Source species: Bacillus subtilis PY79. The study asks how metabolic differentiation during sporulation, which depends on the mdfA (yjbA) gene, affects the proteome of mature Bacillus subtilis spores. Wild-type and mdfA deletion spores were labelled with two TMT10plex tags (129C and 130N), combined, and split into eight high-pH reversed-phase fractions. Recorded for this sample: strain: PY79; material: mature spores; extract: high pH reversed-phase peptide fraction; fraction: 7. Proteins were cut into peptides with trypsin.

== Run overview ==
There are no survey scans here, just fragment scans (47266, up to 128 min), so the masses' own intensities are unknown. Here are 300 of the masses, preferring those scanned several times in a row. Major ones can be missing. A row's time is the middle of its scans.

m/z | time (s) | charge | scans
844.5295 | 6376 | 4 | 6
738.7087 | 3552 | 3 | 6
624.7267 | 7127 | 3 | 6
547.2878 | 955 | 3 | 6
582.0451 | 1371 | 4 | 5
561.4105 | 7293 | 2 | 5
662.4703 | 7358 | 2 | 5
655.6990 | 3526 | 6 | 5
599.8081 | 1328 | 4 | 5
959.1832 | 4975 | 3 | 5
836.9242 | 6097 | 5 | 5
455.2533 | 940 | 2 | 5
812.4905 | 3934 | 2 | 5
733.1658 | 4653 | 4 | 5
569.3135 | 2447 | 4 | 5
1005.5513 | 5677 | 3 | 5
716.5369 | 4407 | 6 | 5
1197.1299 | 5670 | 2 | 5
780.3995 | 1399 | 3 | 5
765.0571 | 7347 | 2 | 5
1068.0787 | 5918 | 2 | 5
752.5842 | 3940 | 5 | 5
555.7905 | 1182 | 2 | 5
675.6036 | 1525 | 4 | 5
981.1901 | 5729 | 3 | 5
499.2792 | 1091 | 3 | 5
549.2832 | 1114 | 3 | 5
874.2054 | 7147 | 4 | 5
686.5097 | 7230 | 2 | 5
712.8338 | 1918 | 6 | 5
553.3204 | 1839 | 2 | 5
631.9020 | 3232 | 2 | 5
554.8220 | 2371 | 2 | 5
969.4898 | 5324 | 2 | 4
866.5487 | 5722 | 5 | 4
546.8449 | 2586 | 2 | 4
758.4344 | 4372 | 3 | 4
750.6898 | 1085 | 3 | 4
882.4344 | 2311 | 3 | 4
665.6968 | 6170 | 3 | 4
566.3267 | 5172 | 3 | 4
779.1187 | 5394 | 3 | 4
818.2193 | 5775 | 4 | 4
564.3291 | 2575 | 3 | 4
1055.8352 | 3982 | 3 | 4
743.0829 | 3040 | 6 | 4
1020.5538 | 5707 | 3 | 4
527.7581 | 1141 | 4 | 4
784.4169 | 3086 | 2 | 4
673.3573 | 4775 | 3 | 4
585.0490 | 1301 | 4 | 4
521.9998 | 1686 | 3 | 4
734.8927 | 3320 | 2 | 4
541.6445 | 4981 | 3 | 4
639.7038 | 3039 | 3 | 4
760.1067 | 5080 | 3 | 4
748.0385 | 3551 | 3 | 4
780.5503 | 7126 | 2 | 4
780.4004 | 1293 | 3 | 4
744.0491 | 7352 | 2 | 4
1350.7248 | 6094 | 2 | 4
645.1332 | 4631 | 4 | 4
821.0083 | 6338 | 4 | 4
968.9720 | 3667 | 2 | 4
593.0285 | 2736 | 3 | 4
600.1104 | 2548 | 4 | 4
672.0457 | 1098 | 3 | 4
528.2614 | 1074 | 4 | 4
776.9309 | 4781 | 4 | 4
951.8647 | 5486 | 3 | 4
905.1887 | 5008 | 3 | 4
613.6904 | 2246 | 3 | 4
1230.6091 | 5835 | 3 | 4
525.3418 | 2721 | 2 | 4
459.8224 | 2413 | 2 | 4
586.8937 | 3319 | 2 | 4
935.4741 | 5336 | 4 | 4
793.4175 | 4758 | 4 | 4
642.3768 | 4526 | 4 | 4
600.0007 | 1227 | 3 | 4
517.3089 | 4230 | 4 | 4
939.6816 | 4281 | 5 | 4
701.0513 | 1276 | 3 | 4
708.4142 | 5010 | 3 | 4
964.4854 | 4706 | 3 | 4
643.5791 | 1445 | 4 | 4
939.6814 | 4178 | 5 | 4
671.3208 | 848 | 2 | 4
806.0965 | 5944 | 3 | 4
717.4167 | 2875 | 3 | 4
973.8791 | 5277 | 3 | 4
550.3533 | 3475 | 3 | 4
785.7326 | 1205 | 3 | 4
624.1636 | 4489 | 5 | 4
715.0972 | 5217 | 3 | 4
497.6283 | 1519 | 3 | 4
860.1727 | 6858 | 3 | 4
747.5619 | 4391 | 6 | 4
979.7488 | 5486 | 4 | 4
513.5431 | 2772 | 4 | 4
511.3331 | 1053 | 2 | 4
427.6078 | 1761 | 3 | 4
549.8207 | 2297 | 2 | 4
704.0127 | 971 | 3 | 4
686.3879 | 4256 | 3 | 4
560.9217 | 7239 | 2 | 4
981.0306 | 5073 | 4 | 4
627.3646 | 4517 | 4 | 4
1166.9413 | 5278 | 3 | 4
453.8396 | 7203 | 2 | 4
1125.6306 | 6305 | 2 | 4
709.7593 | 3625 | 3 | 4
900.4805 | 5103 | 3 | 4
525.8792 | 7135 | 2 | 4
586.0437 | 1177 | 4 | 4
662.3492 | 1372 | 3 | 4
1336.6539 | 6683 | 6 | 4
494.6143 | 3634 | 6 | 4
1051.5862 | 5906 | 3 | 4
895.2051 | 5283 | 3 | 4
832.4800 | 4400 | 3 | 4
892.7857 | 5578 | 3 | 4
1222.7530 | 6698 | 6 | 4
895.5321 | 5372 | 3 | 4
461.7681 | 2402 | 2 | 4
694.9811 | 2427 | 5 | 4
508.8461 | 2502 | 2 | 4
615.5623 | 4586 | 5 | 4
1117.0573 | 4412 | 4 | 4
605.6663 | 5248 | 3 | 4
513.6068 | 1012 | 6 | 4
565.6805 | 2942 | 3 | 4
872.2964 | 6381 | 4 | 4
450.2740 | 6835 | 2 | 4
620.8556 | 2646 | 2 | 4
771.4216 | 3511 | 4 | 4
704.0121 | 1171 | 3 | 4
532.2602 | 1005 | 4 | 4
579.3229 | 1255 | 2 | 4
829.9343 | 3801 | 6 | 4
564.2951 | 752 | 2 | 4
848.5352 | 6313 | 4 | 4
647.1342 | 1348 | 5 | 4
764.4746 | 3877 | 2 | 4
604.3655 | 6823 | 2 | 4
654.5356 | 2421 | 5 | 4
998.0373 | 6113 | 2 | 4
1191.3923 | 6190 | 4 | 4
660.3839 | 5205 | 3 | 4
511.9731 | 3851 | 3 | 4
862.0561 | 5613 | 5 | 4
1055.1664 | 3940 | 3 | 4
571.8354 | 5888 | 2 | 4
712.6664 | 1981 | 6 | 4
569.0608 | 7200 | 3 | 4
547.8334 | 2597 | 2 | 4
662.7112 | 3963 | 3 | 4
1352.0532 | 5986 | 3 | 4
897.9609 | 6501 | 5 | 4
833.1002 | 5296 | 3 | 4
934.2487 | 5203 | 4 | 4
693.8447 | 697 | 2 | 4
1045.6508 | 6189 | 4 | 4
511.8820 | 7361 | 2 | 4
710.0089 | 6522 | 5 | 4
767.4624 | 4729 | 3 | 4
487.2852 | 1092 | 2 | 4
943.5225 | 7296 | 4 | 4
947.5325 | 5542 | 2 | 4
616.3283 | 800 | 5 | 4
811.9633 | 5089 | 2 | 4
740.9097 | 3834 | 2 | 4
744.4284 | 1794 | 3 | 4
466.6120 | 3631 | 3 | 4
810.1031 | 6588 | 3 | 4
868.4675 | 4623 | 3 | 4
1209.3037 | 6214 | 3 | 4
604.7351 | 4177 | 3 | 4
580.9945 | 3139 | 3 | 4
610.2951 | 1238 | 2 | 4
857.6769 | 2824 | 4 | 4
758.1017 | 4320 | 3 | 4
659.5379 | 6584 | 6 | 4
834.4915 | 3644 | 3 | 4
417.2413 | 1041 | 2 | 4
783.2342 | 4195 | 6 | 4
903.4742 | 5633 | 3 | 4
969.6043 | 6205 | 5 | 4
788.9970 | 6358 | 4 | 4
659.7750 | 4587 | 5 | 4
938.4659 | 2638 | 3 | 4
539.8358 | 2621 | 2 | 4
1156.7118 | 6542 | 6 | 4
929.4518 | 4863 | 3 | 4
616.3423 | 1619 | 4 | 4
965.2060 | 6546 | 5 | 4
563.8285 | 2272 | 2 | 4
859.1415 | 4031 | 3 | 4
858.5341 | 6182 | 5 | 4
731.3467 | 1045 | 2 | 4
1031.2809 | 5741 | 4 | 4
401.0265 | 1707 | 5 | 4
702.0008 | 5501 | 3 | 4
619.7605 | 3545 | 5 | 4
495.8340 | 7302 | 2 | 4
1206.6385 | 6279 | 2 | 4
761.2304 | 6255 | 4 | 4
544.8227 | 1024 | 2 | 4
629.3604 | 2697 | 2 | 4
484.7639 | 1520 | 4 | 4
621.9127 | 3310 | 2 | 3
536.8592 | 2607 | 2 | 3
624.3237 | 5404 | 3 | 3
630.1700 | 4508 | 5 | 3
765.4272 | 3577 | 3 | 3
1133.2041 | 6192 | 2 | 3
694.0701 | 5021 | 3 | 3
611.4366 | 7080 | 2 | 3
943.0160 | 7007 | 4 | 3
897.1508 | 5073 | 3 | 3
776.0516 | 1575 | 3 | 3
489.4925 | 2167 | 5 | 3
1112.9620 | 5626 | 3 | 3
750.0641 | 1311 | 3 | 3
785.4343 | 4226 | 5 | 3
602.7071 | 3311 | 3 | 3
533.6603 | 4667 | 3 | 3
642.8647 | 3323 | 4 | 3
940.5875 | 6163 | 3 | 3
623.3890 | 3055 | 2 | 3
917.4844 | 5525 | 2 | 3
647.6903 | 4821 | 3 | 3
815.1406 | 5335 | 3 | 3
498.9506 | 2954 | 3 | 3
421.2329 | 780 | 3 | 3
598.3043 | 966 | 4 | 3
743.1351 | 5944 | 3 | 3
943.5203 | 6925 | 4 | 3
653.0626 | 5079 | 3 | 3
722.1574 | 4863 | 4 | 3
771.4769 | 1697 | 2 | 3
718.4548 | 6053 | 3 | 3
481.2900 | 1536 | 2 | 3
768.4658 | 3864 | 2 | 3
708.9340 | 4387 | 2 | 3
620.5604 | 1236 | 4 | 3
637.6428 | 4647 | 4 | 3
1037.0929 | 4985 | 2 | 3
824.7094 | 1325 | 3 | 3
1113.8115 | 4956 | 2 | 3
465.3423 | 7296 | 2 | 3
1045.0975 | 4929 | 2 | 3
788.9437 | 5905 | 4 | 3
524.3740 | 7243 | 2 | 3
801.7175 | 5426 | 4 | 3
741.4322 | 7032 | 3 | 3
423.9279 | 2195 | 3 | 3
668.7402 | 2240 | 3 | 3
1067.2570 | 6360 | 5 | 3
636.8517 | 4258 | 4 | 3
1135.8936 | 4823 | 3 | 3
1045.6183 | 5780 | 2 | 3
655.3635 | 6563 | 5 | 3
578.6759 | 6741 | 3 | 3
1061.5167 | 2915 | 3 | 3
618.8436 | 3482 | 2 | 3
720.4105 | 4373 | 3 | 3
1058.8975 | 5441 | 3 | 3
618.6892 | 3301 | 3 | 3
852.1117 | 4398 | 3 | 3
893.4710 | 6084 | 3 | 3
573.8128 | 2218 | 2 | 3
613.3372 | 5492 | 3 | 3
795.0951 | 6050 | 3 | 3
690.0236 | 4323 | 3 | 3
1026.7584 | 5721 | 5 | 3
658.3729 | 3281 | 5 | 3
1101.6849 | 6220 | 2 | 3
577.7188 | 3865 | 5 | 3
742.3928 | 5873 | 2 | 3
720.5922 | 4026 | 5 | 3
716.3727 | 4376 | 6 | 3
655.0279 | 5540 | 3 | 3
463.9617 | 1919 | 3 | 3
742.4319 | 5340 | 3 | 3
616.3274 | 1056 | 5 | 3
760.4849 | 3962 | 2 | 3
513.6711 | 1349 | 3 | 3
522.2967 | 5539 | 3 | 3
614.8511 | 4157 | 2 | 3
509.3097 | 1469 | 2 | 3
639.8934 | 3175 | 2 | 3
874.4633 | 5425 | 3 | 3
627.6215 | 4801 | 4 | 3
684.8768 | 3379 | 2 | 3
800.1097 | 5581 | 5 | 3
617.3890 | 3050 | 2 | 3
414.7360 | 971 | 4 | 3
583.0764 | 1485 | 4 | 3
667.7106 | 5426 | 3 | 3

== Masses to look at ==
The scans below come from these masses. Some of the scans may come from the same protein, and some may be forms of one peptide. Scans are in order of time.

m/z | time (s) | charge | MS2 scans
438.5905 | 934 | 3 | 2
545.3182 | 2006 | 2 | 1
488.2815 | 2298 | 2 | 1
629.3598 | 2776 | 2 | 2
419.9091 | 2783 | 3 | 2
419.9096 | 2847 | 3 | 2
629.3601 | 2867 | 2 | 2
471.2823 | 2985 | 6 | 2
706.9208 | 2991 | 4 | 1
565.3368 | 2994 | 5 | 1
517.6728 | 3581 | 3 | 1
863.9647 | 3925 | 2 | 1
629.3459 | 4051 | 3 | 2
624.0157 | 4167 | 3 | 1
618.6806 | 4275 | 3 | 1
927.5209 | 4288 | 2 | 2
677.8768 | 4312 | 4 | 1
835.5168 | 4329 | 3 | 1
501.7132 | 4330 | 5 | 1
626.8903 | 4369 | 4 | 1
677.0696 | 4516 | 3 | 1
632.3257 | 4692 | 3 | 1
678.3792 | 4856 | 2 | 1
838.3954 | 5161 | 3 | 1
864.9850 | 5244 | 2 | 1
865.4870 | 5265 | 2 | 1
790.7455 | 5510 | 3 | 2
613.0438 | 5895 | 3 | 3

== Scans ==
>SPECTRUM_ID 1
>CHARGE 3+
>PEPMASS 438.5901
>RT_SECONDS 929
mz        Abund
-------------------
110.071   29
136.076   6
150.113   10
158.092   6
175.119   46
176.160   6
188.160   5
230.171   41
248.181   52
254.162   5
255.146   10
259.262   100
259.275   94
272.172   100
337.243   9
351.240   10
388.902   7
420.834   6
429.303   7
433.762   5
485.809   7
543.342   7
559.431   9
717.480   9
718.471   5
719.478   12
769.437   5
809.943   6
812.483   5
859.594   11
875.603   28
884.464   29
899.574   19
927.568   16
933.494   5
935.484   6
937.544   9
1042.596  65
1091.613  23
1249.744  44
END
Fragment annotation: {"158.092": "y1-NH3", "175.119": "y1", "230.171": "intact tag", "254.162": "y2-H2O", "255.146": "y2-NH3", "272.172": "y2", "351.240": "b2^2", "559.431": "a1", "899.574": "a4", "927.568": "b4", "1042.596": "b5"}
Best hit: [TMT6plex]-K[TMT6plex]NPEDPR
Probability correct: 98%
Runners-up: n/a
From: Lysine--tRNA ligase (lysS, P37477)

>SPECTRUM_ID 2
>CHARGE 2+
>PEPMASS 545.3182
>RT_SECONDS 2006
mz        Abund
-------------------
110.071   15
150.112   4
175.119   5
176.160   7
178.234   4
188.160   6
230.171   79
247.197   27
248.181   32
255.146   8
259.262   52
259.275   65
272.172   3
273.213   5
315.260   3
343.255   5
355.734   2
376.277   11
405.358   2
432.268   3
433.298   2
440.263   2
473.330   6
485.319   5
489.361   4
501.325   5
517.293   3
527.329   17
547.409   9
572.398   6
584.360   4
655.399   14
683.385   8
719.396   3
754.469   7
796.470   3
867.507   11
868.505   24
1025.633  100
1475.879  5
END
Fragment annotation: {"175.119": "y1", "230.171": "intact tag", "255.146": "y2-NH3", "272.172": "y2", "315.260": "a1", "343.255": "b1", "473.330": "a3", "501.325": "b3", "584.360": "b4-CH4SO", "655.399": "b5-CH4SO", "683.385": "y7-CH4SO", "719.396": "b5", "754.469": "b6-CH4SO"}
Best hit: [TMT6plex]-LTGM[Oxidation]AVPR
Probability correct: 90%
Runners-up: n/a
From: 2-isopropylmalate synthase (leuA, P94565)

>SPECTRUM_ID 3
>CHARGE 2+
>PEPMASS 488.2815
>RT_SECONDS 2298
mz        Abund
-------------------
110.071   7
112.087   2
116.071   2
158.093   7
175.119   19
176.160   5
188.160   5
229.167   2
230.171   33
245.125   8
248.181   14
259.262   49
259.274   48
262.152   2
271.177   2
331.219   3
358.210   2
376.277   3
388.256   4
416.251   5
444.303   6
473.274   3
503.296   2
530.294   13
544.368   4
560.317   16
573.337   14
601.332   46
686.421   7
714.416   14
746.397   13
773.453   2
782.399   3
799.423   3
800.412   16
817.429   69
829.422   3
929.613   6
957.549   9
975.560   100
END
Fragment annotation: {"112.087": "imm. R-NH3", "158.093": "y1-NH3", "175.119": "y1", "230.171": "intact tag", "245.125": "y2-NH3", "262.152": "y2", "358.210": "y3-NH3", "388.256": "a1", "416.251": "b1", "473.274": "b2", "503.296": "y5", "530.294": "b3", "560.317": "y6", "573.337": "a4", "601.332": "b4", "686.421": "a5", "714.416": "b5", "975.560": "precursor"}
Best hit: [TMT6plex]-WGGAISR
Probability correct: 99%
Runners-up: n/a
From: Uncharacterized FAD-linked oxidoreductase YvdP (yvdP, O06997)

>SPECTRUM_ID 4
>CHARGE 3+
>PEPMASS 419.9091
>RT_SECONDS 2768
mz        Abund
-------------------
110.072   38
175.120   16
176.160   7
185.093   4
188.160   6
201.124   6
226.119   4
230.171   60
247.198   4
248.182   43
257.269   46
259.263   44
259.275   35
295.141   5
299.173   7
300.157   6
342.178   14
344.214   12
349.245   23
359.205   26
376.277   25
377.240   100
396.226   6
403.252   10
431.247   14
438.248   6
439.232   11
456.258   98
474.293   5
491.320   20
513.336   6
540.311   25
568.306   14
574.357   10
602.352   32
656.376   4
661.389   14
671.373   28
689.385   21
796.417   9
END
Fragment annotation: {"175.120": "y1", "185.093": "int. PS", "201.124": "int. SI", "226.119": "int. PQ", "230.171": "intact tag", "342.178": "y3-NH3", "349.245": "a1", "359.205": "y3", "377.240": "b1", "438.248": "y4-H2O", "439.232": "y4-NH3", "456.258": "y4", "474.293": "b2", "574.357": "a3", "602.352": "b3", "656.376": "y6", "661.389": "a4", "671.373": "b4-H2O", "689.385": "b4"}
Best hit: [TMT6plex]-FPQSIPPSR
Probability correct: 99%
Runners-up: n/a
From: Uncharacterized FAD-linked oxidoreductase YvdP (yvdP, O06997)

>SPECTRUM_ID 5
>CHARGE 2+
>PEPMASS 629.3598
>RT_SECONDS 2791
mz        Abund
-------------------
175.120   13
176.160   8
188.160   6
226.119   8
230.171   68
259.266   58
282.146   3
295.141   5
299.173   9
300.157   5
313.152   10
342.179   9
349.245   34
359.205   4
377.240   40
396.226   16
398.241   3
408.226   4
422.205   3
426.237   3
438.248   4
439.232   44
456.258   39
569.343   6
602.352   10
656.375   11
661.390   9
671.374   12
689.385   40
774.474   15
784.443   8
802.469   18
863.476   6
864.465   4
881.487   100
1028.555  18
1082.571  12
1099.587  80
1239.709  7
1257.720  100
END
Same neutral mass as scan 4, in a different charge state and at about the same time. Shared peaks include that scan's b1, b3, b4, y1, y3, y4 and y6.
Fragment annotation: {"175.120": "y1", "226.119": "int. PQ", "230.171": "intact tag", "282.146": "int. PPS", "295.141": "int. PQS-H2O", "313.152": "int. PQS", "342.179": "y3-NH3", "349.245": "a1", "359.205": "y3", "377.240": "b1", "426.237": "int. PQSI", "438.248": "y4-H2O", "439.232": "y4-NH3", "456.258": "y4", "569.343": "y5", "602.352": "b3", "656.375": "y6", "661.390": "a4", "671.374": "b4-H2O", "689.385": "b4", "774.474": "a5", "802.469": "b5", "863.476": "y8-H2O", "864.465": "y8-NH3", "881.487": "y8", "1257.720": "precursor"}
Best hit: [TMT6plex]-FPQSIPPSR
Probability correct: 99%
Runners-up: n/a
From: Uncharacterized FAD-linked oxidoreductase YvdP (yvdP, O06997)

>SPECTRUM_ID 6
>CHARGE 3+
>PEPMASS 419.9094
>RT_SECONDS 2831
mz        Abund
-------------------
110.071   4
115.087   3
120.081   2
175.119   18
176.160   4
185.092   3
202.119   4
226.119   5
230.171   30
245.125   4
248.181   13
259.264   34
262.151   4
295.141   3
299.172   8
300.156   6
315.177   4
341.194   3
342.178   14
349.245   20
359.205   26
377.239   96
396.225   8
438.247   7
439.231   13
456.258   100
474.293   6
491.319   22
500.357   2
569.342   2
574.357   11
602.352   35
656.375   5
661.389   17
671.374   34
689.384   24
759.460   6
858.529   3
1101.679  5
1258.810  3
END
The same precursor as scan 4. Recurring here: that scan's b1, b2, b3, b4, y1, y3, y4 and y6.
Fragment annotation: {"120.081": "imm. F", "175.119": "y1", "185.092": "int. PS", "226.119": "int. PQ", "230.171": "intact tag", "245.125": "y2-NH3", "262.151": "y2", "341.194": "y3-H2O", "342.178": "y3-NH3", "349.245": "a1", "359.205": "y3", "377.239": "b1", "438.247": "y4-H2O", "439.231": "y4-NH3", "456.258": "y4", "474.293": "b2", "569.342": "y5", "574.357": "a3", "602.352": "b3", "656.375": "y6", "661.389": "a4", "671.374": "b4-H2O", "689.384": "b4"}
Best hit: [TMT6plex]-FPQSIPPSR
Probability correct: 99%
Runners-up: n/a
From: Uncharacterized FAD-linked oxidoreductase YvdP (yvdP, O06997)

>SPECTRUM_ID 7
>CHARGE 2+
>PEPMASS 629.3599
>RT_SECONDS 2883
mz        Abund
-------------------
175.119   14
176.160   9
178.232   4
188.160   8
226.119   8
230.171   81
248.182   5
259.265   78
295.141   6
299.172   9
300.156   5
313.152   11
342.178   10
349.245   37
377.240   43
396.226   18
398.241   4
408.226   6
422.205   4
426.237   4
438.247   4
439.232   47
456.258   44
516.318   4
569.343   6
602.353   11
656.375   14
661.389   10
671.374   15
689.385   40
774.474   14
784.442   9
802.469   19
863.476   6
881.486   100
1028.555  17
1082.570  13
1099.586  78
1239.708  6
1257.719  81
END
Same precursor as scan 5, but 2 min later. Recurring here: that scan's b3, b4, b5, y1, y4, y5, y6 and y8.
Fragment annotation: {"175.119": "y1", "226.119": "int. PQ", "230.171": "intact tag", "295.141": "int. PQS-H2O", "313.152": "int. PQS", "342.178": "y3-NH3", "349.245": "a1", "377.240": "b1", "426.237": "int. PQSI", "438.247": "y4-H2O", "439.232": "y4-NH3", "456.258": "y4", "569.343": "y5", "602.353": "b3", "656.375": "y6", "661.389": "a4", "671.374": "b4-H2O", "689.385": "b4", "774.474": "a5", "802.469": "b5", "863.476": "y8-H2O", "881.486": "y8", "1257.719": "precursor"}
Best hit: [TMT6plex]-FPQSIPPSR
Probability correct: 99%
Runners-up: n/a
From: Uncharacterized FAD-linked oxidoreductase YvdP (yvdP, O06997)

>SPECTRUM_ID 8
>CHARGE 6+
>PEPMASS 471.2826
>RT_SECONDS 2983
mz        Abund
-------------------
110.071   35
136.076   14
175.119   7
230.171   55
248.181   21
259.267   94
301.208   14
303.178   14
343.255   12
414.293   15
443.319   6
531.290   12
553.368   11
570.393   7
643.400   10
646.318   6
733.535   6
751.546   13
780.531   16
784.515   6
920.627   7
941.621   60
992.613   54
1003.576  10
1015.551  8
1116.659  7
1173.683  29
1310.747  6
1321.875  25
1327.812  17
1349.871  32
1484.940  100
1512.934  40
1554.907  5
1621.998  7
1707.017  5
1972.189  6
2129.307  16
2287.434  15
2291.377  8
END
Fragment annotation: {"110.071": "imm. H", "136.076": "imm. Y", "175.119": "y1", "230.171": "intact tag", "301.208": "b1", "303.178": "y2", "414.293": "b2", "531.290": "y4", "553.368": "b3-NH3", "570.393": "b3", "643.400": "int. GLK[TMT6plex]D", "646.318": "y5", "780.531": "b5", "992.613": "b7", "1003.576": "y6", "1116.659": "y7", "1173.683": "y8", "1310.747": "y9", "1321.875": "a8", "1349.871": "b8", "1484.940": "a9", "1512.934": "b9", "1707.017": "b11"}
Best hit: [TMT6plex]-ALRPLPDK[TMT6plex]YHGLK[TMT6plex]DVEQR
Probability correct: 99%
Runners-up: n/a
From: Lysine--tRNA ligase (lysS, P37477)

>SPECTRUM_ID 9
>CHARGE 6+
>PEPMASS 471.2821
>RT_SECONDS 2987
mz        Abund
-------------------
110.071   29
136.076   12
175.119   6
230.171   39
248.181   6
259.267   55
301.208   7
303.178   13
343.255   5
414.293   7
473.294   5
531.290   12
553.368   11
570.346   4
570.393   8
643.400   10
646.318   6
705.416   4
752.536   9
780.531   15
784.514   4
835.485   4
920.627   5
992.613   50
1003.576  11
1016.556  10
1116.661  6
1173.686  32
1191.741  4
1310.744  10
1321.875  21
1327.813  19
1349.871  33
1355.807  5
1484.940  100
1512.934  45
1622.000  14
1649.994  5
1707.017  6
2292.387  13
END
The same precursor as scan 8 and at about the same time. Shared peaks include scan 8's y1, y2, y4, y5, y6, y7, y8 and y9.
Fragment annotation: {"110.071": "imm. H", "136.076": "imm. Y", "175.119": "y1", "230.171": "intact tag", "301.208": "b1", "303.178": "y2", "414.293": "b2", "473.294": "int. DK[TMT6plex]", "531.290": "y4", "553.368": "b3-NH3", "570.346": "int. PDK[TMT6plex]", "570.393": "b3", "643.400": "int. GLK[TMT6plex]D", "646.318": "y5", "752.536": "a5", "780.531": "b5", "992.613": "b7", "1003.576": "y6", "1116.661": "y7", "1173.686": "y8", "1310.744": "y9", "1321.875": "a8", "1349.871": "b8", "1484.940": "a9", "1512.934": "b9", "1622.000": "a10", "1649.994": "b10", "1707.017": "b11", "2292.387": "b14"}
Best hit: [TMT6plex]-ALRPLPDK[TMT6plex]YHGLK[TMT6plex]DVEQR
Probability correct: 99%
Runners-up: n/a
From: Lysine--tRNA ligase (lysS, P37477)

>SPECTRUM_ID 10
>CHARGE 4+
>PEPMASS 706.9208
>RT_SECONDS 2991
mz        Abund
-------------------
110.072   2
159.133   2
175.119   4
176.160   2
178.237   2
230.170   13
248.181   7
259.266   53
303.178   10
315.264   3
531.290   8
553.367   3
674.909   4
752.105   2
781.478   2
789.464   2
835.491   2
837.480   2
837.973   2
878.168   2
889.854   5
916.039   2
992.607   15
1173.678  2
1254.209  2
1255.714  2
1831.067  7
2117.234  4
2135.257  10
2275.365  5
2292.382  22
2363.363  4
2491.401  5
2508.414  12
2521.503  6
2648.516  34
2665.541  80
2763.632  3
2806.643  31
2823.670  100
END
Fragment annotation: {"110.072": "imm. H", "175.119": "y1", "230.170": "intact tag", "303.178": "y2", "531.290": "y4", "553.367": "b3-NH3", "916.039": "y11^2", "992.607": "b7", "1173.678": "y8", "1831.067": "y11", "2275.365": "b14-NH3", "2292.382": "b14"}
Best hit: [TMT6plex]-ALRPLPDK[TMT6plex]YHGLK[TMT6plex]DVEQR as its M+2 isotope
Probability correct: 85%
Runners-up: anything else - 15%
From: Lysine--tRNA ligase (lysS, P37477)

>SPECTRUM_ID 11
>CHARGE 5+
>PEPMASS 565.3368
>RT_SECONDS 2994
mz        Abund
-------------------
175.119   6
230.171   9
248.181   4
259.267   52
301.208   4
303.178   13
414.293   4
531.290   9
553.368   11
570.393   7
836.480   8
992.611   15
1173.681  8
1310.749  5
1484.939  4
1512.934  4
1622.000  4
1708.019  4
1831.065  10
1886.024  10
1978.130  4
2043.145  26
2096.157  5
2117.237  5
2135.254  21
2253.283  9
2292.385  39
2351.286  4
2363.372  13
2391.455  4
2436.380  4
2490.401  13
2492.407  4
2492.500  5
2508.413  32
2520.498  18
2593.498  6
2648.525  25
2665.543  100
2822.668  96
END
The same neutral mass as scan 9, at another charge and at about the same time. The peaks in common include that scan's b7, b9, b14, y1, y2, y4, y8 and y9.
Fragment annotation: {"175.119": "y1", "230.171": "intact tag", "301.208": "b1", "303.178": "y2", "414.293": "b2", "531.290": "y4", "553.368": "b3-NH3", "570.393": "b3", "992.611": "b7", "1173.681": "y8", "1310.749": "y9", "1484.939": "a9", "1512.934": "b9", "1831.065": "y11", "2043.145": "y13", "2253.283": "y15", "2292.385": "b14", "2391.455": "b15", "2492.500": "a16", "2520.498": "b16", "2822.668": "precursor"}
Best hit: [TMT6plex]-ALRPLPDK[TMT6plex]YHGLK[TMT6plex]DVEQR
Probability correct: 99%
Runners-up: n/a
From: Lysine--tRNA ligase (lysS, P37477)

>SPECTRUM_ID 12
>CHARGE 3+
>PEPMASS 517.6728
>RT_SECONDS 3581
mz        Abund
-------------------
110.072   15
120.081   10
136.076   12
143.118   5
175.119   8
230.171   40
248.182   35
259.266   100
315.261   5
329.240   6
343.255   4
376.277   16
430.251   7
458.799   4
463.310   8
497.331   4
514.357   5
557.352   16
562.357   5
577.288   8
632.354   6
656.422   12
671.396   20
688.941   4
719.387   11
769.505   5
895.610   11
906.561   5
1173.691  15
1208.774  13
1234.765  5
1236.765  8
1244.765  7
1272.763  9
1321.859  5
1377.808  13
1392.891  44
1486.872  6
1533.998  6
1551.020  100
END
Fragment annotation: {"110.072": "imm. H", "175.119": "y1", "230.171": "intact tag", "315.261": "a1", "343.255": "b1", "656.422": "b4", "769.505": "b5", "895.610": "y5", "906.561": "b6", "1208.774": "y8", "1551.020": "precursor"}
Best hit: [TMT6plex]-IAIELHLK[TMT6plex]R
Probability correct: 90%
Runners-up: n/a
From: Lysine--tRNA ligase (lysS, P37477)

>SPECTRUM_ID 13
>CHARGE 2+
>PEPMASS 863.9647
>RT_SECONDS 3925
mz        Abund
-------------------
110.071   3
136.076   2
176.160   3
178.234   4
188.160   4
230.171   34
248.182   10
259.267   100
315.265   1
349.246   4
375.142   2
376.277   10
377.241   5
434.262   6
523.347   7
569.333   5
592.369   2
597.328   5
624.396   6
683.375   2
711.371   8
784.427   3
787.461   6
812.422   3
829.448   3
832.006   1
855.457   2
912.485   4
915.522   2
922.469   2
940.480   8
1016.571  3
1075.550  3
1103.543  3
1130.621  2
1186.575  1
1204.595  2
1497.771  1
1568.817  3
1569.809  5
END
Fragment annotation: {"136.076": "imm. Y", "230.171": "intact tag", "349.246": "a1", "376.277": "y1", "377.241": "b1", "434.262": "b2", "523.347": "y2", "569.333": "a3", "597.328": "b3", "624.396": "y3", "683.375": "a4", "711.371": "b4", "784.427": "a5", "787.461": "y4", "812.422": "b5", "855.457": "precursor-NH3^2", "912.485": "a6", "915.522": "y5", "922.469": "b6-H2O", "940.480": "b6", "1016.571": "y6", "1075.550": "a7", "1103.543": "b7", "1130.621": "y7", "1186.575": "b8-H2O", "1204.595": "b8"}
Best hit: [TMT6plex]-FGYNTQYTFK[TMT6plex]
Probability correct: 99%
Runners-up: n/a
From: Uncharacterized FAD-linked oxidoreductase YvdP (yvdP, O06997)

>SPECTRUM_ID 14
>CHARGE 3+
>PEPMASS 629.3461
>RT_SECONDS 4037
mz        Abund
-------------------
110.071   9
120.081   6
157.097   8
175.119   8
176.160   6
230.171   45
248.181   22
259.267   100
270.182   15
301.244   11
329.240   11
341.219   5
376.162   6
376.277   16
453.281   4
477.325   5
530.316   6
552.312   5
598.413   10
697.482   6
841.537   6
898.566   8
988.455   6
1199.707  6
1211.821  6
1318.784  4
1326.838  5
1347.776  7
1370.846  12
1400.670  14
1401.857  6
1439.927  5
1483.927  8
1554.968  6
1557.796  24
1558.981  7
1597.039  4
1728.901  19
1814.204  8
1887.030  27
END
Fragment annotation: {"120.081": "imm. F", "175.119": "y1", "230.171": "intact tag", "301.244": "a1", "329.240": "b1", "376.162": "y2-NH3", "988.455": "y7", "1199.707": "b7", "1557.796": "y10"}
Best hit: [TMT6plex]-VPK[TMT6plex]DETAFFW[Dioxidation]R
Probability correct: 40%
Runners-up: anything else - 60%
From: Uncharacterized FAD-linked oxidoreductase YvdP (yvdP, O06997), if the peptide is right

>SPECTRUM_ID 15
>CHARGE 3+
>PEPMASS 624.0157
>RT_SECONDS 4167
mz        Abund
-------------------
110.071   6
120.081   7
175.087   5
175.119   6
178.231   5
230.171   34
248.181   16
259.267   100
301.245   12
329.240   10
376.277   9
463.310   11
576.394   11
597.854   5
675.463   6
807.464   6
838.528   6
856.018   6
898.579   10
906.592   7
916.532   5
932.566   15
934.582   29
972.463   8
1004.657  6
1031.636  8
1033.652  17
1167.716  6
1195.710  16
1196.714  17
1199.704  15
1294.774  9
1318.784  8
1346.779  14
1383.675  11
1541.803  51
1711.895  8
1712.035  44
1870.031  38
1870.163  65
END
Fragment annotation: {"120.081": "imm. F", "175.119": "y1", "230.171": "intact tag", "301.245": "a1", "329.240": "b1", "898.579": "b4", "972.463": "y7", "1199.704": "b7", "1318.784": "a8", "1346.779": "b8", "1541.803": "y10", "1870.031": "precursor"}
Best hit: [TMT6plex]-VPK[TMT6plex]DETAFFW[Oxidation]R
Probability correct: 30%
Runners-up: anything else - 70%
From: Uncharacterized FAD-linked oxidoreductase YvdP (yvdP, O06997), if the peptide is right

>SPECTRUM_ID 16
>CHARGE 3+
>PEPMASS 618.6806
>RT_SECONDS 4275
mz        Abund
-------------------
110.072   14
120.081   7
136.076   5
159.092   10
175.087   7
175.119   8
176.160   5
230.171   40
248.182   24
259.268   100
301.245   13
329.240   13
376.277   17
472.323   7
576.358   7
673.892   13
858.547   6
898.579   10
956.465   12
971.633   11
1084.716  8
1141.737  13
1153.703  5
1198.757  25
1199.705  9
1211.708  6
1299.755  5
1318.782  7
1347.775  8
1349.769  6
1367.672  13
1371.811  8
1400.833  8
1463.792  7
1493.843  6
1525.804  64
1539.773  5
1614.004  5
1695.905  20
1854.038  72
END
Fragment annotation: {"120.081": "imm. F", "159.092": "imm. W", "175.119": "y1", "230.171": "intact tag", "301.245": "a1", "329.240": "b1", "673.892": "b8^2", "898.579": "b4", "956.465": "y7", "1199.705": "b7", "1493.843": "b9", "1525.804": "y10", "1854.038": "precursor"}
Best hit: [TMT6plex]-VPK[TMT6plex]DETAFFWR
Probability correct: 99%
Runners-up: n/a
From: Uncharacterized FAD-linked oxidoreductase YvdP (yvdP, O06997)

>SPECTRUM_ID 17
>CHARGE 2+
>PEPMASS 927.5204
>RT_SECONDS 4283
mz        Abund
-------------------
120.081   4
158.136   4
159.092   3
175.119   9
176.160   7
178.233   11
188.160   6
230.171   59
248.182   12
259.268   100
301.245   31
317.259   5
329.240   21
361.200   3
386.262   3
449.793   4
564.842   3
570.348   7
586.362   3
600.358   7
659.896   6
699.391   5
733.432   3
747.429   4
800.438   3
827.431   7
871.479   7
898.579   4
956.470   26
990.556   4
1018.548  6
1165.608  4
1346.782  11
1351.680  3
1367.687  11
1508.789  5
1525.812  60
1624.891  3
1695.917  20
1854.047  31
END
The same neutral mass as scan 16, at another charge and at about the same time. Recurring here: scan 16's b1, b4, y1, y7 and y10.
Fragment annotation: {"120.081": "imm. F", "159.092": "imm. W", "175.119": "y1", "230.171": "intact tag", "301.245": "a1", "329.240": "b1", "361.200": "y2", "564.842": "b6^2", "570.348": "int. PK[TMT6plex]D", "600.358": "b7^2", "699.391": "int. PK[TMT6plex]DE", "747.429": "b9^2", "800.438": "int. PK[TMT6plex]DET", "827.431": "y6", "871.479": "int. PK[TMT6plex]DETA", "898.579": "b4", "956.470": "y7", "1346.782": "b8", "1508.789": "y10-NH3", "1525.812": "y10", "1854.047": "precursor"}
Best hit: [TMT6plex]-VPK[TMT6plex]DETAFFWR
Probability correct: 99%
Runners-up: n/a
From: Uncharacterized FAD-linked oxidoreductase YvdP (yvdP, O06997)

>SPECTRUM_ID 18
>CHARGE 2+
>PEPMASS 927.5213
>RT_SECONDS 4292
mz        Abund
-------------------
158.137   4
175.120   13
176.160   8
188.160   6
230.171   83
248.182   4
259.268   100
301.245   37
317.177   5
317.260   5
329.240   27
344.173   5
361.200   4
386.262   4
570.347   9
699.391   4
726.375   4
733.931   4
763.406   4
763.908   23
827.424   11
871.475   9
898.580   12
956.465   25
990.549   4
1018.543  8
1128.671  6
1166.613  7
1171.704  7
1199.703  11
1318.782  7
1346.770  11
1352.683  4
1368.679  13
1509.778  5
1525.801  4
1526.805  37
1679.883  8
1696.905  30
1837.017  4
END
The same precursor as scan 17 and at about the same time. The peaks in common include that scan's b1, b4, b8, y1, y2, y6, y7 and y10.
Fragment annotation: {"175.120": "y1", "230.171": "intact tag", "301.245": "a1", "329.240": "b1", "344.173": "y2-NH3", "361.200": "y2", "570.347": "int. PK[TMT6plex]D", "699.391": "int. PK[TMT6plex]DE", "726.375": "y5", "763.406": "y10^2", "827.424": "y6", "871.475": "int. PK[TMT6plex]DETA", "898.580": "b4", "956.465": "y7", "1128.671": "b6", "1199.703": "b7", "1318.782": "a8", "1346.770": "b8", "1525.801": "y10"}
Best hit: [TMT6plex]-VPK[TMT6plex]DETAFFWR
Probability correct: 99%
Runners-up: n/a
From: Uncharacterized FAD-linked oxidoreductase YvdP (yvdP, O06997)

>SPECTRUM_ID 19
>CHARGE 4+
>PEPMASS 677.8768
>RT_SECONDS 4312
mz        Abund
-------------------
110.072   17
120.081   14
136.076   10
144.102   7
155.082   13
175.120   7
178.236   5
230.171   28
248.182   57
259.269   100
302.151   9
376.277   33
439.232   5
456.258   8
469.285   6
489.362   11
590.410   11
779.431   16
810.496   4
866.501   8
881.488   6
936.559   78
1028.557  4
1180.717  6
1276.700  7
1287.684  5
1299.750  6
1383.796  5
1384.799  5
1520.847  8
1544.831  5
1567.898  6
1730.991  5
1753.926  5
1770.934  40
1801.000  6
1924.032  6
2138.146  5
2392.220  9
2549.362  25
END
Fragment annotation: {"120.081": "imm. F", "136.076": "imm. Y", "175.120": "y1", "230.171": "intact tag", "439.232": "y4-NH3", "456.258": "y4", "881.488": "y8", "936.559": "b4", "1028.557": "y9", "1276.700": "b7", "1544.831": "y13", "1770.934": "y15", "2138.146": "b14"}
Best hit: [TMT6plex]-AK[TMT6plex]YDPENVFRFPQSIPPSR as its M+2 isotope
Probability correct: 90%
Runners-up: n/a
From: Uncharacterized FAD-linked oxidoreductase YvdP (yvdP, O06997)

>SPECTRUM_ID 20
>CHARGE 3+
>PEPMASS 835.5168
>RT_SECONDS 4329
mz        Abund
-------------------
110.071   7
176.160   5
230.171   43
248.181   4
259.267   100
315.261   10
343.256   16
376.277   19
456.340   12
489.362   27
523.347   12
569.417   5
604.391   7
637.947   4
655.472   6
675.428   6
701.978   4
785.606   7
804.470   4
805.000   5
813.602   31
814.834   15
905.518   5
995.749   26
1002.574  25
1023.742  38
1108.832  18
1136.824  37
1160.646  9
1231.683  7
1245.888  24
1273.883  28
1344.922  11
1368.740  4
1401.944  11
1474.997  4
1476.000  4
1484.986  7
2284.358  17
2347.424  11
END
Fragment annotation: {"110.071": "imm. H", "230.171": "intact tag", "315.261": "a1", "343.256": "b1", "376.277": "y1", "456.340": "b2", "489.362": "y2", "604.391": "y3", "675.428": "y4", "785.606": "a3", "804.470": "y5", "813.602": "b3", "905.518": "y6", "995.749": "a5", "1002.574": "y7", "1023.742": "b5", "1108.832": "a6", "1136.824": "b6", "1160.646": "y9", "1231.683": "y10", "1245.888": "a7", "1273.883": "b7", "1344.922": "b8", "1368.740": "y11", "1401.944": "b9", "1484.986": "b10-H2O"}
Best hit: [TMT6plex]-LLK[TMT6plex]PLLHAGTPTEADIK[TMT6plex]
Probability correct: 99%
Runners-up: n/a
From: Uncharacterized FAD-linked oxidoreductase YvdP (yvdP, O06997)

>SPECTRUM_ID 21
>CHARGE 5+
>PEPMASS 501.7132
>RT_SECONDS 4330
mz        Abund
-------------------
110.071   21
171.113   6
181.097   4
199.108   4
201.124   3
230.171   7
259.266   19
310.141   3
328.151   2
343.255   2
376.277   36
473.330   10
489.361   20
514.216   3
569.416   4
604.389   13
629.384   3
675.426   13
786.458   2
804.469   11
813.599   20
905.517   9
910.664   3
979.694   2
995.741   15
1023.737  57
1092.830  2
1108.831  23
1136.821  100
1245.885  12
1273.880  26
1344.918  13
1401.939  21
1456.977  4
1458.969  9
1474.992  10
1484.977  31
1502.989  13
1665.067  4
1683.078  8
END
Same neutral mass as scan 20, in a different charge state and at about the same time. Recurring here: that scan's b8, b9, y1, y2, y3, y4, y5 and y6.
Fragment annotation: {"110.071": "imm. H", "171.113": "int. TP-CO", "181.097": "int. TP-H2O", "199.108": "int. TP", "230.171": "intact tag", "310.141": "int. PTE-H2O", "328.151": "int. PTE", "343.255": "b1", "376.277": "y1", "489.361": "y2", "514.216": "int. PTEAD", "604.389": "y3", "675.426": "y4", "786.458": "y5-H2O", "804.469": "y5", "813.599": "b3", "905.517": "y6", "995.741": "a5", "1023.737": "b5", "1108.831": "a6", "1136.821": "b6", "1245.885": "a7", "1273.880": "b7", "1344.918": "b8", "1401.939": "b9", "1474.992": "a10", "1484.977": "b10-H2O", "1502.989": "b10", "1683.078": "b12-H2O"}
Best hit: [TMT6plex]-LLK[TMT6plex]PLLHAGTPTEADIK[TMT6plex]
Probability correct: 99%
Runners-up: n/a
From: Uncharacterized FAD-linked oxidoreductase YvdP (yvdP, O06997)

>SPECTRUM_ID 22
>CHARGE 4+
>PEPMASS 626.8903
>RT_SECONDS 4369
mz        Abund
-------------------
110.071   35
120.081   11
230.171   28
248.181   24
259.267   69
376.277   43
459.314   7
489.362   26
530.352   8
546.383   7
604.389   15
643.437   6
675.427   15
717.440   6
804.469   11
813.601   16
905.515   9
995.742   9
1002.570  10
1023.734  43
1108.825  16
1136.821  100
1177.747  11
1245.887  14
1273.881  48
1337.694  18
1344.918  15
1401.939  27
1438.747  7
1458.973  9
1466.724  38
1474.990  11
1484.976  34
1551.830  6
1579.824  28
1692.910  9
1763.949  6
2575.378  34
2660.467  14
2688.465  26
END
Same neutral mass as scan 21, in a different charge state. Shared peaks include that scan's b8, b9, y1, y2, y3, y4, y5 and y6.
Fragment annotation: {"110.071": "imm. H", "230.171": "intact tag", "376.277": "y1", "489.362": "y2", "604.389": "y3", "675.427": "y4", "804.469": "y5", "813.601": "b3", "905.515": "y6", "995.742": "a5", "1002.570": "y7", "1023.734": "b5", "1108.825": "a6", "1136.821": "b6", "1245.887": "a7", "1273.881": "b7", "1344.918": "b8", "1401.939": "b9", "1484.976": "b10-H2O"}
Best hit: [TMT6plex]-LLK[TMT6plex]PLLHAGTPTEADIK[TMT6plex]
Probability correct: 99%
Runners-up: n/a
From: Uncharacterized FAD-linked oxidoreductase YvdP (yvdP, O06997)

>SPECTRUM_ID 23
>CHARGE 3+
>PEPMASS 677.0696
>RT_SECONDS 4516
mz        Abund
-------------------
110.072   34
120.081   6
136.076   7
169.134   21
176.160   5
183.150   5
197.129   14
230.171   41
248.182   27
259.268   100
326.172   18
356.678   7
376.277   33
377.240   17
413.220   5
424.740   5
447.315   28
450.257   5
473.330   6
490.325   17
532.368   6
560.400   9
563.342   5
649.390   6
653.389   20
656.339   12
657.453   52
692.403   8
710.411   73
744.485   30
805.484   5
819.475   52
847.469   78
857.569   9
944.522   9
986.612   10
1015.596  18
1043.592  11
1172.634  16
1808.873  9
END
Fragment annotation: {"110.072": "imm. H", "120.081": "imm. F", "136.076": "imm. Y", "169.134": "int. PV-CO", "197.129": "int. PV", "230.171": "intact tag", "326.172": "int. PVE", "376.277": "y1", "377.240": "b1", "447.315": "y2", "490.325": "b2", "560.400": "y3", "653.389": "b3", "657.453": "y4", "692.403": "b4-H2O", "710.411": "b4", "744.485": "y5", "819.475": "a5", "847.469": "b5", "857.569": "y6", "944.522": "b6", "986.612": "y7", "1015.596": "a7", "1043.592": "b7", "1172.634": "b8"}
Best hit: [TMT6plex]-FIYGHPVEISPLAK[TMT6plex]
Probability correct: 99%
Runners-up: n/a
From: Lysine--tRNA ligase (lysS, P37477)

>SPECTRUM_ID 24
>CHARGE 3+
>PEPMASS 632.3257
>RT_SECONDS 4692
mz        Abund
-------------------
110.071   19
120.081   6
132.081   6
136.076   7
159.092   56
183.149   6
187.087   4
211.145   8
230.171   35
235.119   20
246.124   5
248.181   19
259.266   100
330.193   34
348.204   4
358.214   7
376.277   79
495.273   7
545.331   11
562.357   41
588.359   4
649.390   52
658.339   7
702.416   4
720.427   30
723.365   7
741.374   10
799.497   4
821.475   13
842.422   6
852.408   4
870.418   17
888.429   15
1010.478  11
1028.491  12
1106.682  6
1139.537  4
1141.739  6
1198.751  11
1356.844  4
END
Fragment annotation: {"110.071": "imm. H", "120.081": "imm. F", "136.076": "imm. Y", "159.092": "imm. W", "183.149": "int. PL-CO", "211.145": "int. PL", "230.171": "intact tag", "235.119": "b2", "330.193": "b3-H2O", "348.204": "b3", "358.214": "int. PLF", "376.277": "y1", "495.273": "b4", "545.331": "y2-NH3", "562.357": "y2", "649.390": "y3", "658.339": "b5", "702.416": "y4-H2O", "720.427": "y4", "741.374": "b6-H2O", "821.475": "y5", "870.418": "b7-H2O", "888.429": "b7"}
Best hit: HPLFYTEWTASWK[TMT6plex]
Probability correct: 99%
Runners-up: n/a
From: Uncharacterized FAD-linked oxidoreductase YvdP (yvdP, O06997)

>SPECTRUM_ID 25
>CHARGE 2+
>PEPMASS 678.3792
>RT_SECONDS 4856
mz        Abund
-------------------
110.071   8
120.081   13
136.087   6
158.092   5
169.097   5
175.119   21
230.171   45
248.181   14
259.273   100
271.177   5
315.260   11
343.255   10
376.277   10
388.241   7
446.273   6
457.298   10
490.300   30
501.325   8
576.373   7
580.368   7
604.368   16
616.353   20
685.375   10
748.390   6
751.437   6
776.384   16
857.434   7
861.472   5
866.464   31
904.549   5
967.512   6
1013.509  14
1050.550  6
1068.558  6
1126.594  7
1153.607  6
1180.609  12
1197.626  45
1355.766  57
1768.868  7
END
Fragment annotation: {"120.081": "imm. F", "158.092": "y1-NH3", "175.119": "y1", "230.171": "intact tag", "271.177": "y2-NH3", "315.260": "a1", "343.255": "b1", "457.298": "b2", "490.300": "y4", "576.373": "a3", "604.368": "b3", "751.437": "b4", "866.464": "b5", "967.512": "b6", "1013.509": "y8", "1050.550": "b7-H2O", "1068.558": "b7"}
Best hit: [TMT6plex]-INFFDTTLR
Probability correct: 99%
Runners-up: n/a
From: 2-isopropylmalate synthase (leuA, P94565)

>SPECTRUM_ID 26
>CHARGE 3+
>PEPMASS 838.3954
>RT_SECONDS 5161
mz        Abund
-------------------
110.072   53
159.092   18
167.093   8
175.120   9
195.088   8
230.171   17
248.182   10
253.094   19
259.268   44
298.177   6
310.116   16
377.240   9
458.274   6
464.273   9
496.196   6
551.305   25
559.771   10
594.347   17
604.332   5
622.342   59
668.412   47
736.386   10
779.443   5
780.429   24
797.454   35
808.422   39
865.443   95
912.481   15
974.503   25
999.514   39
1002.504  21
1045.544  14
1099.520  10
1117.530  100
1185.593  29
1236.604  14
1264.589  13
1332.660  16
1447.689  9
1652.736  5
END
Fragment annotation: {"110.072": "imm. H", "159.092": "imm. W", "167.093": "int. GH-CO", "175.120": "y1", "195.088": "int. GH", "230.171": "intact tag", "253.094": "int. HD", "298.177": "int. PIS", "310.116": "int. GHD", "377.240": "b1", "458.274": "y4-CH4SO", "464.273": "b2", "496.196": "int. WGHD", "551.305": "b3", "594.347": "a4", "604.332": "b4-H2O", "622.342": "b4", "668.412": "y6-CH4SO", "780.429": "a5", "797.454": "y7-CH4SO", "808.422": "b5", "865.443": "b6", "912.481": "y8-CH4SO", "974.503": "a7", "999.514": "y9-CH4SO", "1002.504": "b7", "1099.520": "b8-H2O", "1117.530": "b8", "1185.593": "y10-CH4SO", "1236.604": "a9", "1264.589": "b9", "1332.660": "y11-CH4SO", "1447.689": "y12-CH4SO", "1652.736": "b12"}
Best hit: [TMT6plex]-FSSAWGHDFWSDEPISIM[Oxidation]R
Probability correct: 99%
Runners-up: n/a
From: Uncharacterized FAD-linked oxidoreductase YvdP (yvdP, O06997)

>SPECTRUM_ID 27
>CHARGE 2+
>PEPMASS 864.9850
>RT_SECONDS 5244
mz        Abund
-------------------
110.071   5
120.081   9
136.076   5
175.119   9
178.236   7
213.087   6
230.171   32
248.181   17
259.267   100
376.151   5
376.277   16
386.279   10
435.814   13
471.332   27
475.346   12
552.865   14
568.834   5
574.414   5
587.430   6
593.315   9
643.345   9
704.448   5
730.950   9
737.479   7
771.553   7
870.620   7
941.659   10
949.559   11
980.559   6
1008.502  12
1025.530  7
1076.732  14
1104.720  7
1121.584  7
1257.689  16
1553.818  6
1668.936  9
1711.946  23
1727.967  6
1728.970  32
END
Fragment annotation: {"120.081": "imm. F", "175.119": "y1", "230.171": "intact tag", "568.834": "y9^2", "593.315": "b3", "643.345": "b8^2", "704.448": "y6", "980.559": "y8", "1008.502": "b6-NH3", "1025.530": "b6", "1121.584": "b7-NH3", "1728.970": "precursor"}
Best hit: [TMT6plex]-FTDRFELFIVGR
Probability correct: 90%
Runners-up: n/a
From: Lysine--tRNA ligase (lysS, P37477)

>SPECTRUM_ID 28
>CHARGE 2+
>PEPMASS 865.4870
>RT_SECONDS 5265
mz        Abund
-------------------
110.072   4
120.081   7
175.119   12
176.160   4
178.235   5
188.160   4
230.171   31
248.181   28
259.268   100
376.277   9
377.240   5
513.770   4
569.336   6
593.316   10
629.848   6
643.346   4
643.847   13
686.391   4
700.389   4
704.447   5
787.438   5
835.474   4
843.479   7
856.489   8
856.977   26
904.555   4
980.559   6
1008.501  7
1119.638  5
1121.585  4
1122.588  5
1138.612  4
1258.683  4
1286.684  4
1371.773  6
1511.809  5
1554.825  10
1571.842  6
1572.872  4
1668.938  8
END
Fragment annotation: {"120.081": "imm. F", "175.119": "y1", "230.171": "intact tag", "377.240": "b1", "593.316": "b3", "643.346": "b8^2", "643.847": "b8^2 isotope", "704.447": "y6", "980.559": "y8", "1008.501": "b6-NH3", "1119.638": "y9-NH3", "1121.585": "b7-NH3", "1122.588": "b7-NH3 isotope", "1138.612": "b7"}
Best hit: [TMT6plex]-FTDRFELFIVGR as its M+1 isotope
Probability correct: 99%
Runners-up: n/a
From: Lysine--tRNA ligase (lysS, P37477)

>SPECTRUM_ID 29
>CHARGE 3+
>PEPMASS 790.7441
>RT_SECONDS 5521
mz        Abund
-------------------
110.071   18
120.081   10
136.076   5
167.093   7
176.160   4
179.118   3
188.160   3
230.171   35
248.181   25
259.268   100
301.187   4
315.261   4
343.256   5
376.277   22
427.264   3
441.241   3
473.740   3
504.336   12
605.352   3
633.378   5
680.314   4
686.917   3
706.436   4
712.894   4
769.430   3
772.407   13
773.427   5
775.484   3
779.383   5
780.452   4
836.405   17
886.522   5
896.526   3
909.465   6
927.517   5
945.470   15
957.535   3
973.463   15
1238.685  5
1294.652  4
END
Fragment annotation: {"110.071": "imm. H", "120.081": "imm. F", "230.171": "intact tag", "376.277": "y1", "504.336": "y2", "633.378": "y3", "680.314": "b4", "772.407": "b6-CH4SO", "779.383": "b5", "780.452": "y4", "836.405": "b6", "909.465": "b7-CH4SO", "927.517": "y5", "945.470": "a7", "973.463": "b7"}
Best hit: [TMT6plex]-DSM[Oxidation]TVGHIINEFFEQK[TMT6plex] as its M+1 isotope
Probability correct: 90%
Runners-up: [TMT6plex]-DSM[Oxidation]TVGHIIN[Deamidated]EFFEQK[TMT6plex] - 5%
From: Lysine--tRNA ligase (lysS, P37477)

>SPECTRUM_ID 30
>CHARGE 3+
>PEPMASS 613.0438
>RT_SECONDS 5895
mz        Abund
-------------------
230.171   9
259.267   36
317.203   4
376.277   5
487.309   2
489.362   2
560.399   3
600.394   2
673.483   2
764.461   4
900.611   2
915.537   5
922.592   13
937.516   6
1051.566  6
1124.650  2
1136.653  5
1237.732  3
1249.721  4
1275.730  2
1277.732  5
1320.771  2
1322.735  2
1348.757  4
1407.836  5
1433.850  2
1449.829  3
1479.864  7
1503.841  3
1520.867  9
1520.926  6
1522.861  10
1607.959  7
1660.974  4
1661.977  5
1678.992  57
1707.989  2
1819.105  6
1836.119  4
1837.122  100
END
Fragment annotation: {"230.171": "intact tag", "317.203": "b1", "376.277": "y1", "487.309": "b3", "489.362": "y2", "560.399": "y3", "600.394": "b4", "673.483": "y4", "900.611": "y6", "937.516": "b7", "1051.566": "b8", "1124.650": "y8", "1237.732": "y9", "1277.732": "b10", "1407.836": "y11", "1520.926": "y12", "1837.122": "precursor"}
Best hit: [TMT6plex]-SIGLISDNLLALK[TMT6plex] plus a sodium ion in place of a proton (+21.982 Da), site not determined
Probability correct: 90%
Runners-up: n/a
From: Uncharacterized FAD-linked oxidoreductase YvdP (yvdP, O06997)

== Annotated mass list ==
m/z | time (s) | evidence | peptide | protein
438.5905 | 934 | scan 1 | [TMT6plex]-K[TMT6plex]NPEDPR | lysS
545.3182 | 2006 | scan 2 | [TMT6plex]-LTGM[Oxidation]AVPR | leuA
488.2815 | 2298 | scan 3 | [TMT6plex]-WGGAISR | yvdP
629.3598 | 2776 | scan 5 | [TMT6plex]-FPQSIPPSR | yvdP
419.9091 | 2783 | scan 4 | [TMT6plex]-FPQSIPPSR | yvdP
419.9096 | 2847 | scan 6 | [TMT6plex]-FPQSIPPSR | yvdP
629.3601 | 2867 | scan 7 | [TMT6plex]-FPQSIPPSR | yvdP
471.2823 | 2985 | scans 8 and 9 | [TMT6plex]-ALRPLPDK[TMT6plex]YHGLK[TMT6plex]DVEQR | lysS
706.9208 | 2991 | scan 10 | [TMT6plex]-ALRPLPDK[TMT6plex]YHGLK[TMT6plex]DVEQR as its M+2 isotope | lysS
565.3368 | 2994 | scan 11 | [TMT6plex]-ALRPLPDK[TMT6plex]YHGLK[TMT6plex]DVEQR | lysS
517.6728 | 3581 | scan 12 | [TMT6plex]-IAIELHLK[TMT6plex]R | lysS
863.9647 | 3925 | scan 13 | [TMT6plex]-FGYNTQYTFK[TMT6plex] | yvdP
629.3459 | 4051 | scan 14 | [TMT6plex]-VPK[TMT6plex]DETAFFW[Dioxidation]R (only a guess) | yvdP, if the peptide is right
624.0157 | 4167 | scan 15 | [TMT6plex]-VPK[TMT6plex]DETAFFW[Oxidation]R (only a guess) | yvdP, if the peptide is right
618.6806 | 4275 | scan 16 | [TMT6plex]-VPK[TMT6plex]DETAFFWR | yvdP
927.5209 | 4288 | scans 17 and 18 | [TMT6plex]-VPK[TMT6plex]DETAFFWR | yvdP
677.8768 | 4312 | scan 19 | [TMT6plex]-AK[TMT6plex]YDPENVFRFPQSIPPSR as its M+2 isotope | yvdP
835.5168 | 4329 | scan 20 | [TMT6plex]-LLK[TMT6plex]PLLHAGTPTEADIK[TMT6plex] | yvdP
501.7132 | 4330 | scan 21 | [TMT6plex]-LLK[TMT6plex]PLLHAGTPTEADIK[TMT6plex] | yvdP
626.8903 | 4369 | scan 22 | [TMT6plex]-LLK[TMT6plex]PLLHAGTPTEADIK[TMT6plex] | yvdP
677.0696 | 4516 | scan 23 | [TMT6plex]-FIYGHPVEISPLAK[TMT6plex] | lysS
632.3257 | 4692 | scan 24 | HPLFYTEWTASWK[TMT6plex] | yvdP
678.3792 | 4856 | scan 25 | [TMT6plex]-INFFDTTLR | leuA
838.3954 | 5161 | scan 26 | [TMT6plex]-FSSAWGHDFWSDEPISIM[Oxidation]R | yvdP
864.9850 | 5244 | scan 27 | [TMT6plex]-FTDRFELFIVGR | lysS
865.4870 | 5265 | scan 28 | [TMT6plex]-FTDRFELFIVGR as its M+1 isotope | lysS
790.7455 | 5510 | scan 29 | [TMT6plex]-DSM[Oxidation]TVGHIINEFFEQK[TMT6plex] as its M+1 isotope | lysS
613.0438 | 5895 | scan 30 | [TMT6plex]-SIGLISDNLLALK[TMT6plex] with a sodium ion in place of a proton (+21.982 Da); the site is not settled | yvdP

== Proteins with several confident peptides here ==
- Scans 1, 8, 9, 10, 11, 12, 23, 27, 28 and 29: 6 peptides of Lysine--tRNA ligase (lysS, P37477). These scans cover residues 145-162, 234-242, 359-374 and 384-416 of its 499 residues.
- Scans 2 and 25: 2 peptides of 2-isopropylmalate synthase (leuA, P94565). These scans cover residues 4-12 and 275-282 of its 518 residues.
- Scans 3, 4, 5, 6, 7, 13, 16, 17, 18, 19, 20, 21, 22, 24, 26 and 30: 9 peptides of Uncharacterized FAD-linked oxidoreductase YvdP (yvdP, O06997). These scans cover residues 145-157, 188-197, 265-281, 308-326, 344-374 and 429-447 of its 447 residues. Scans 14 and 15 may belong here too.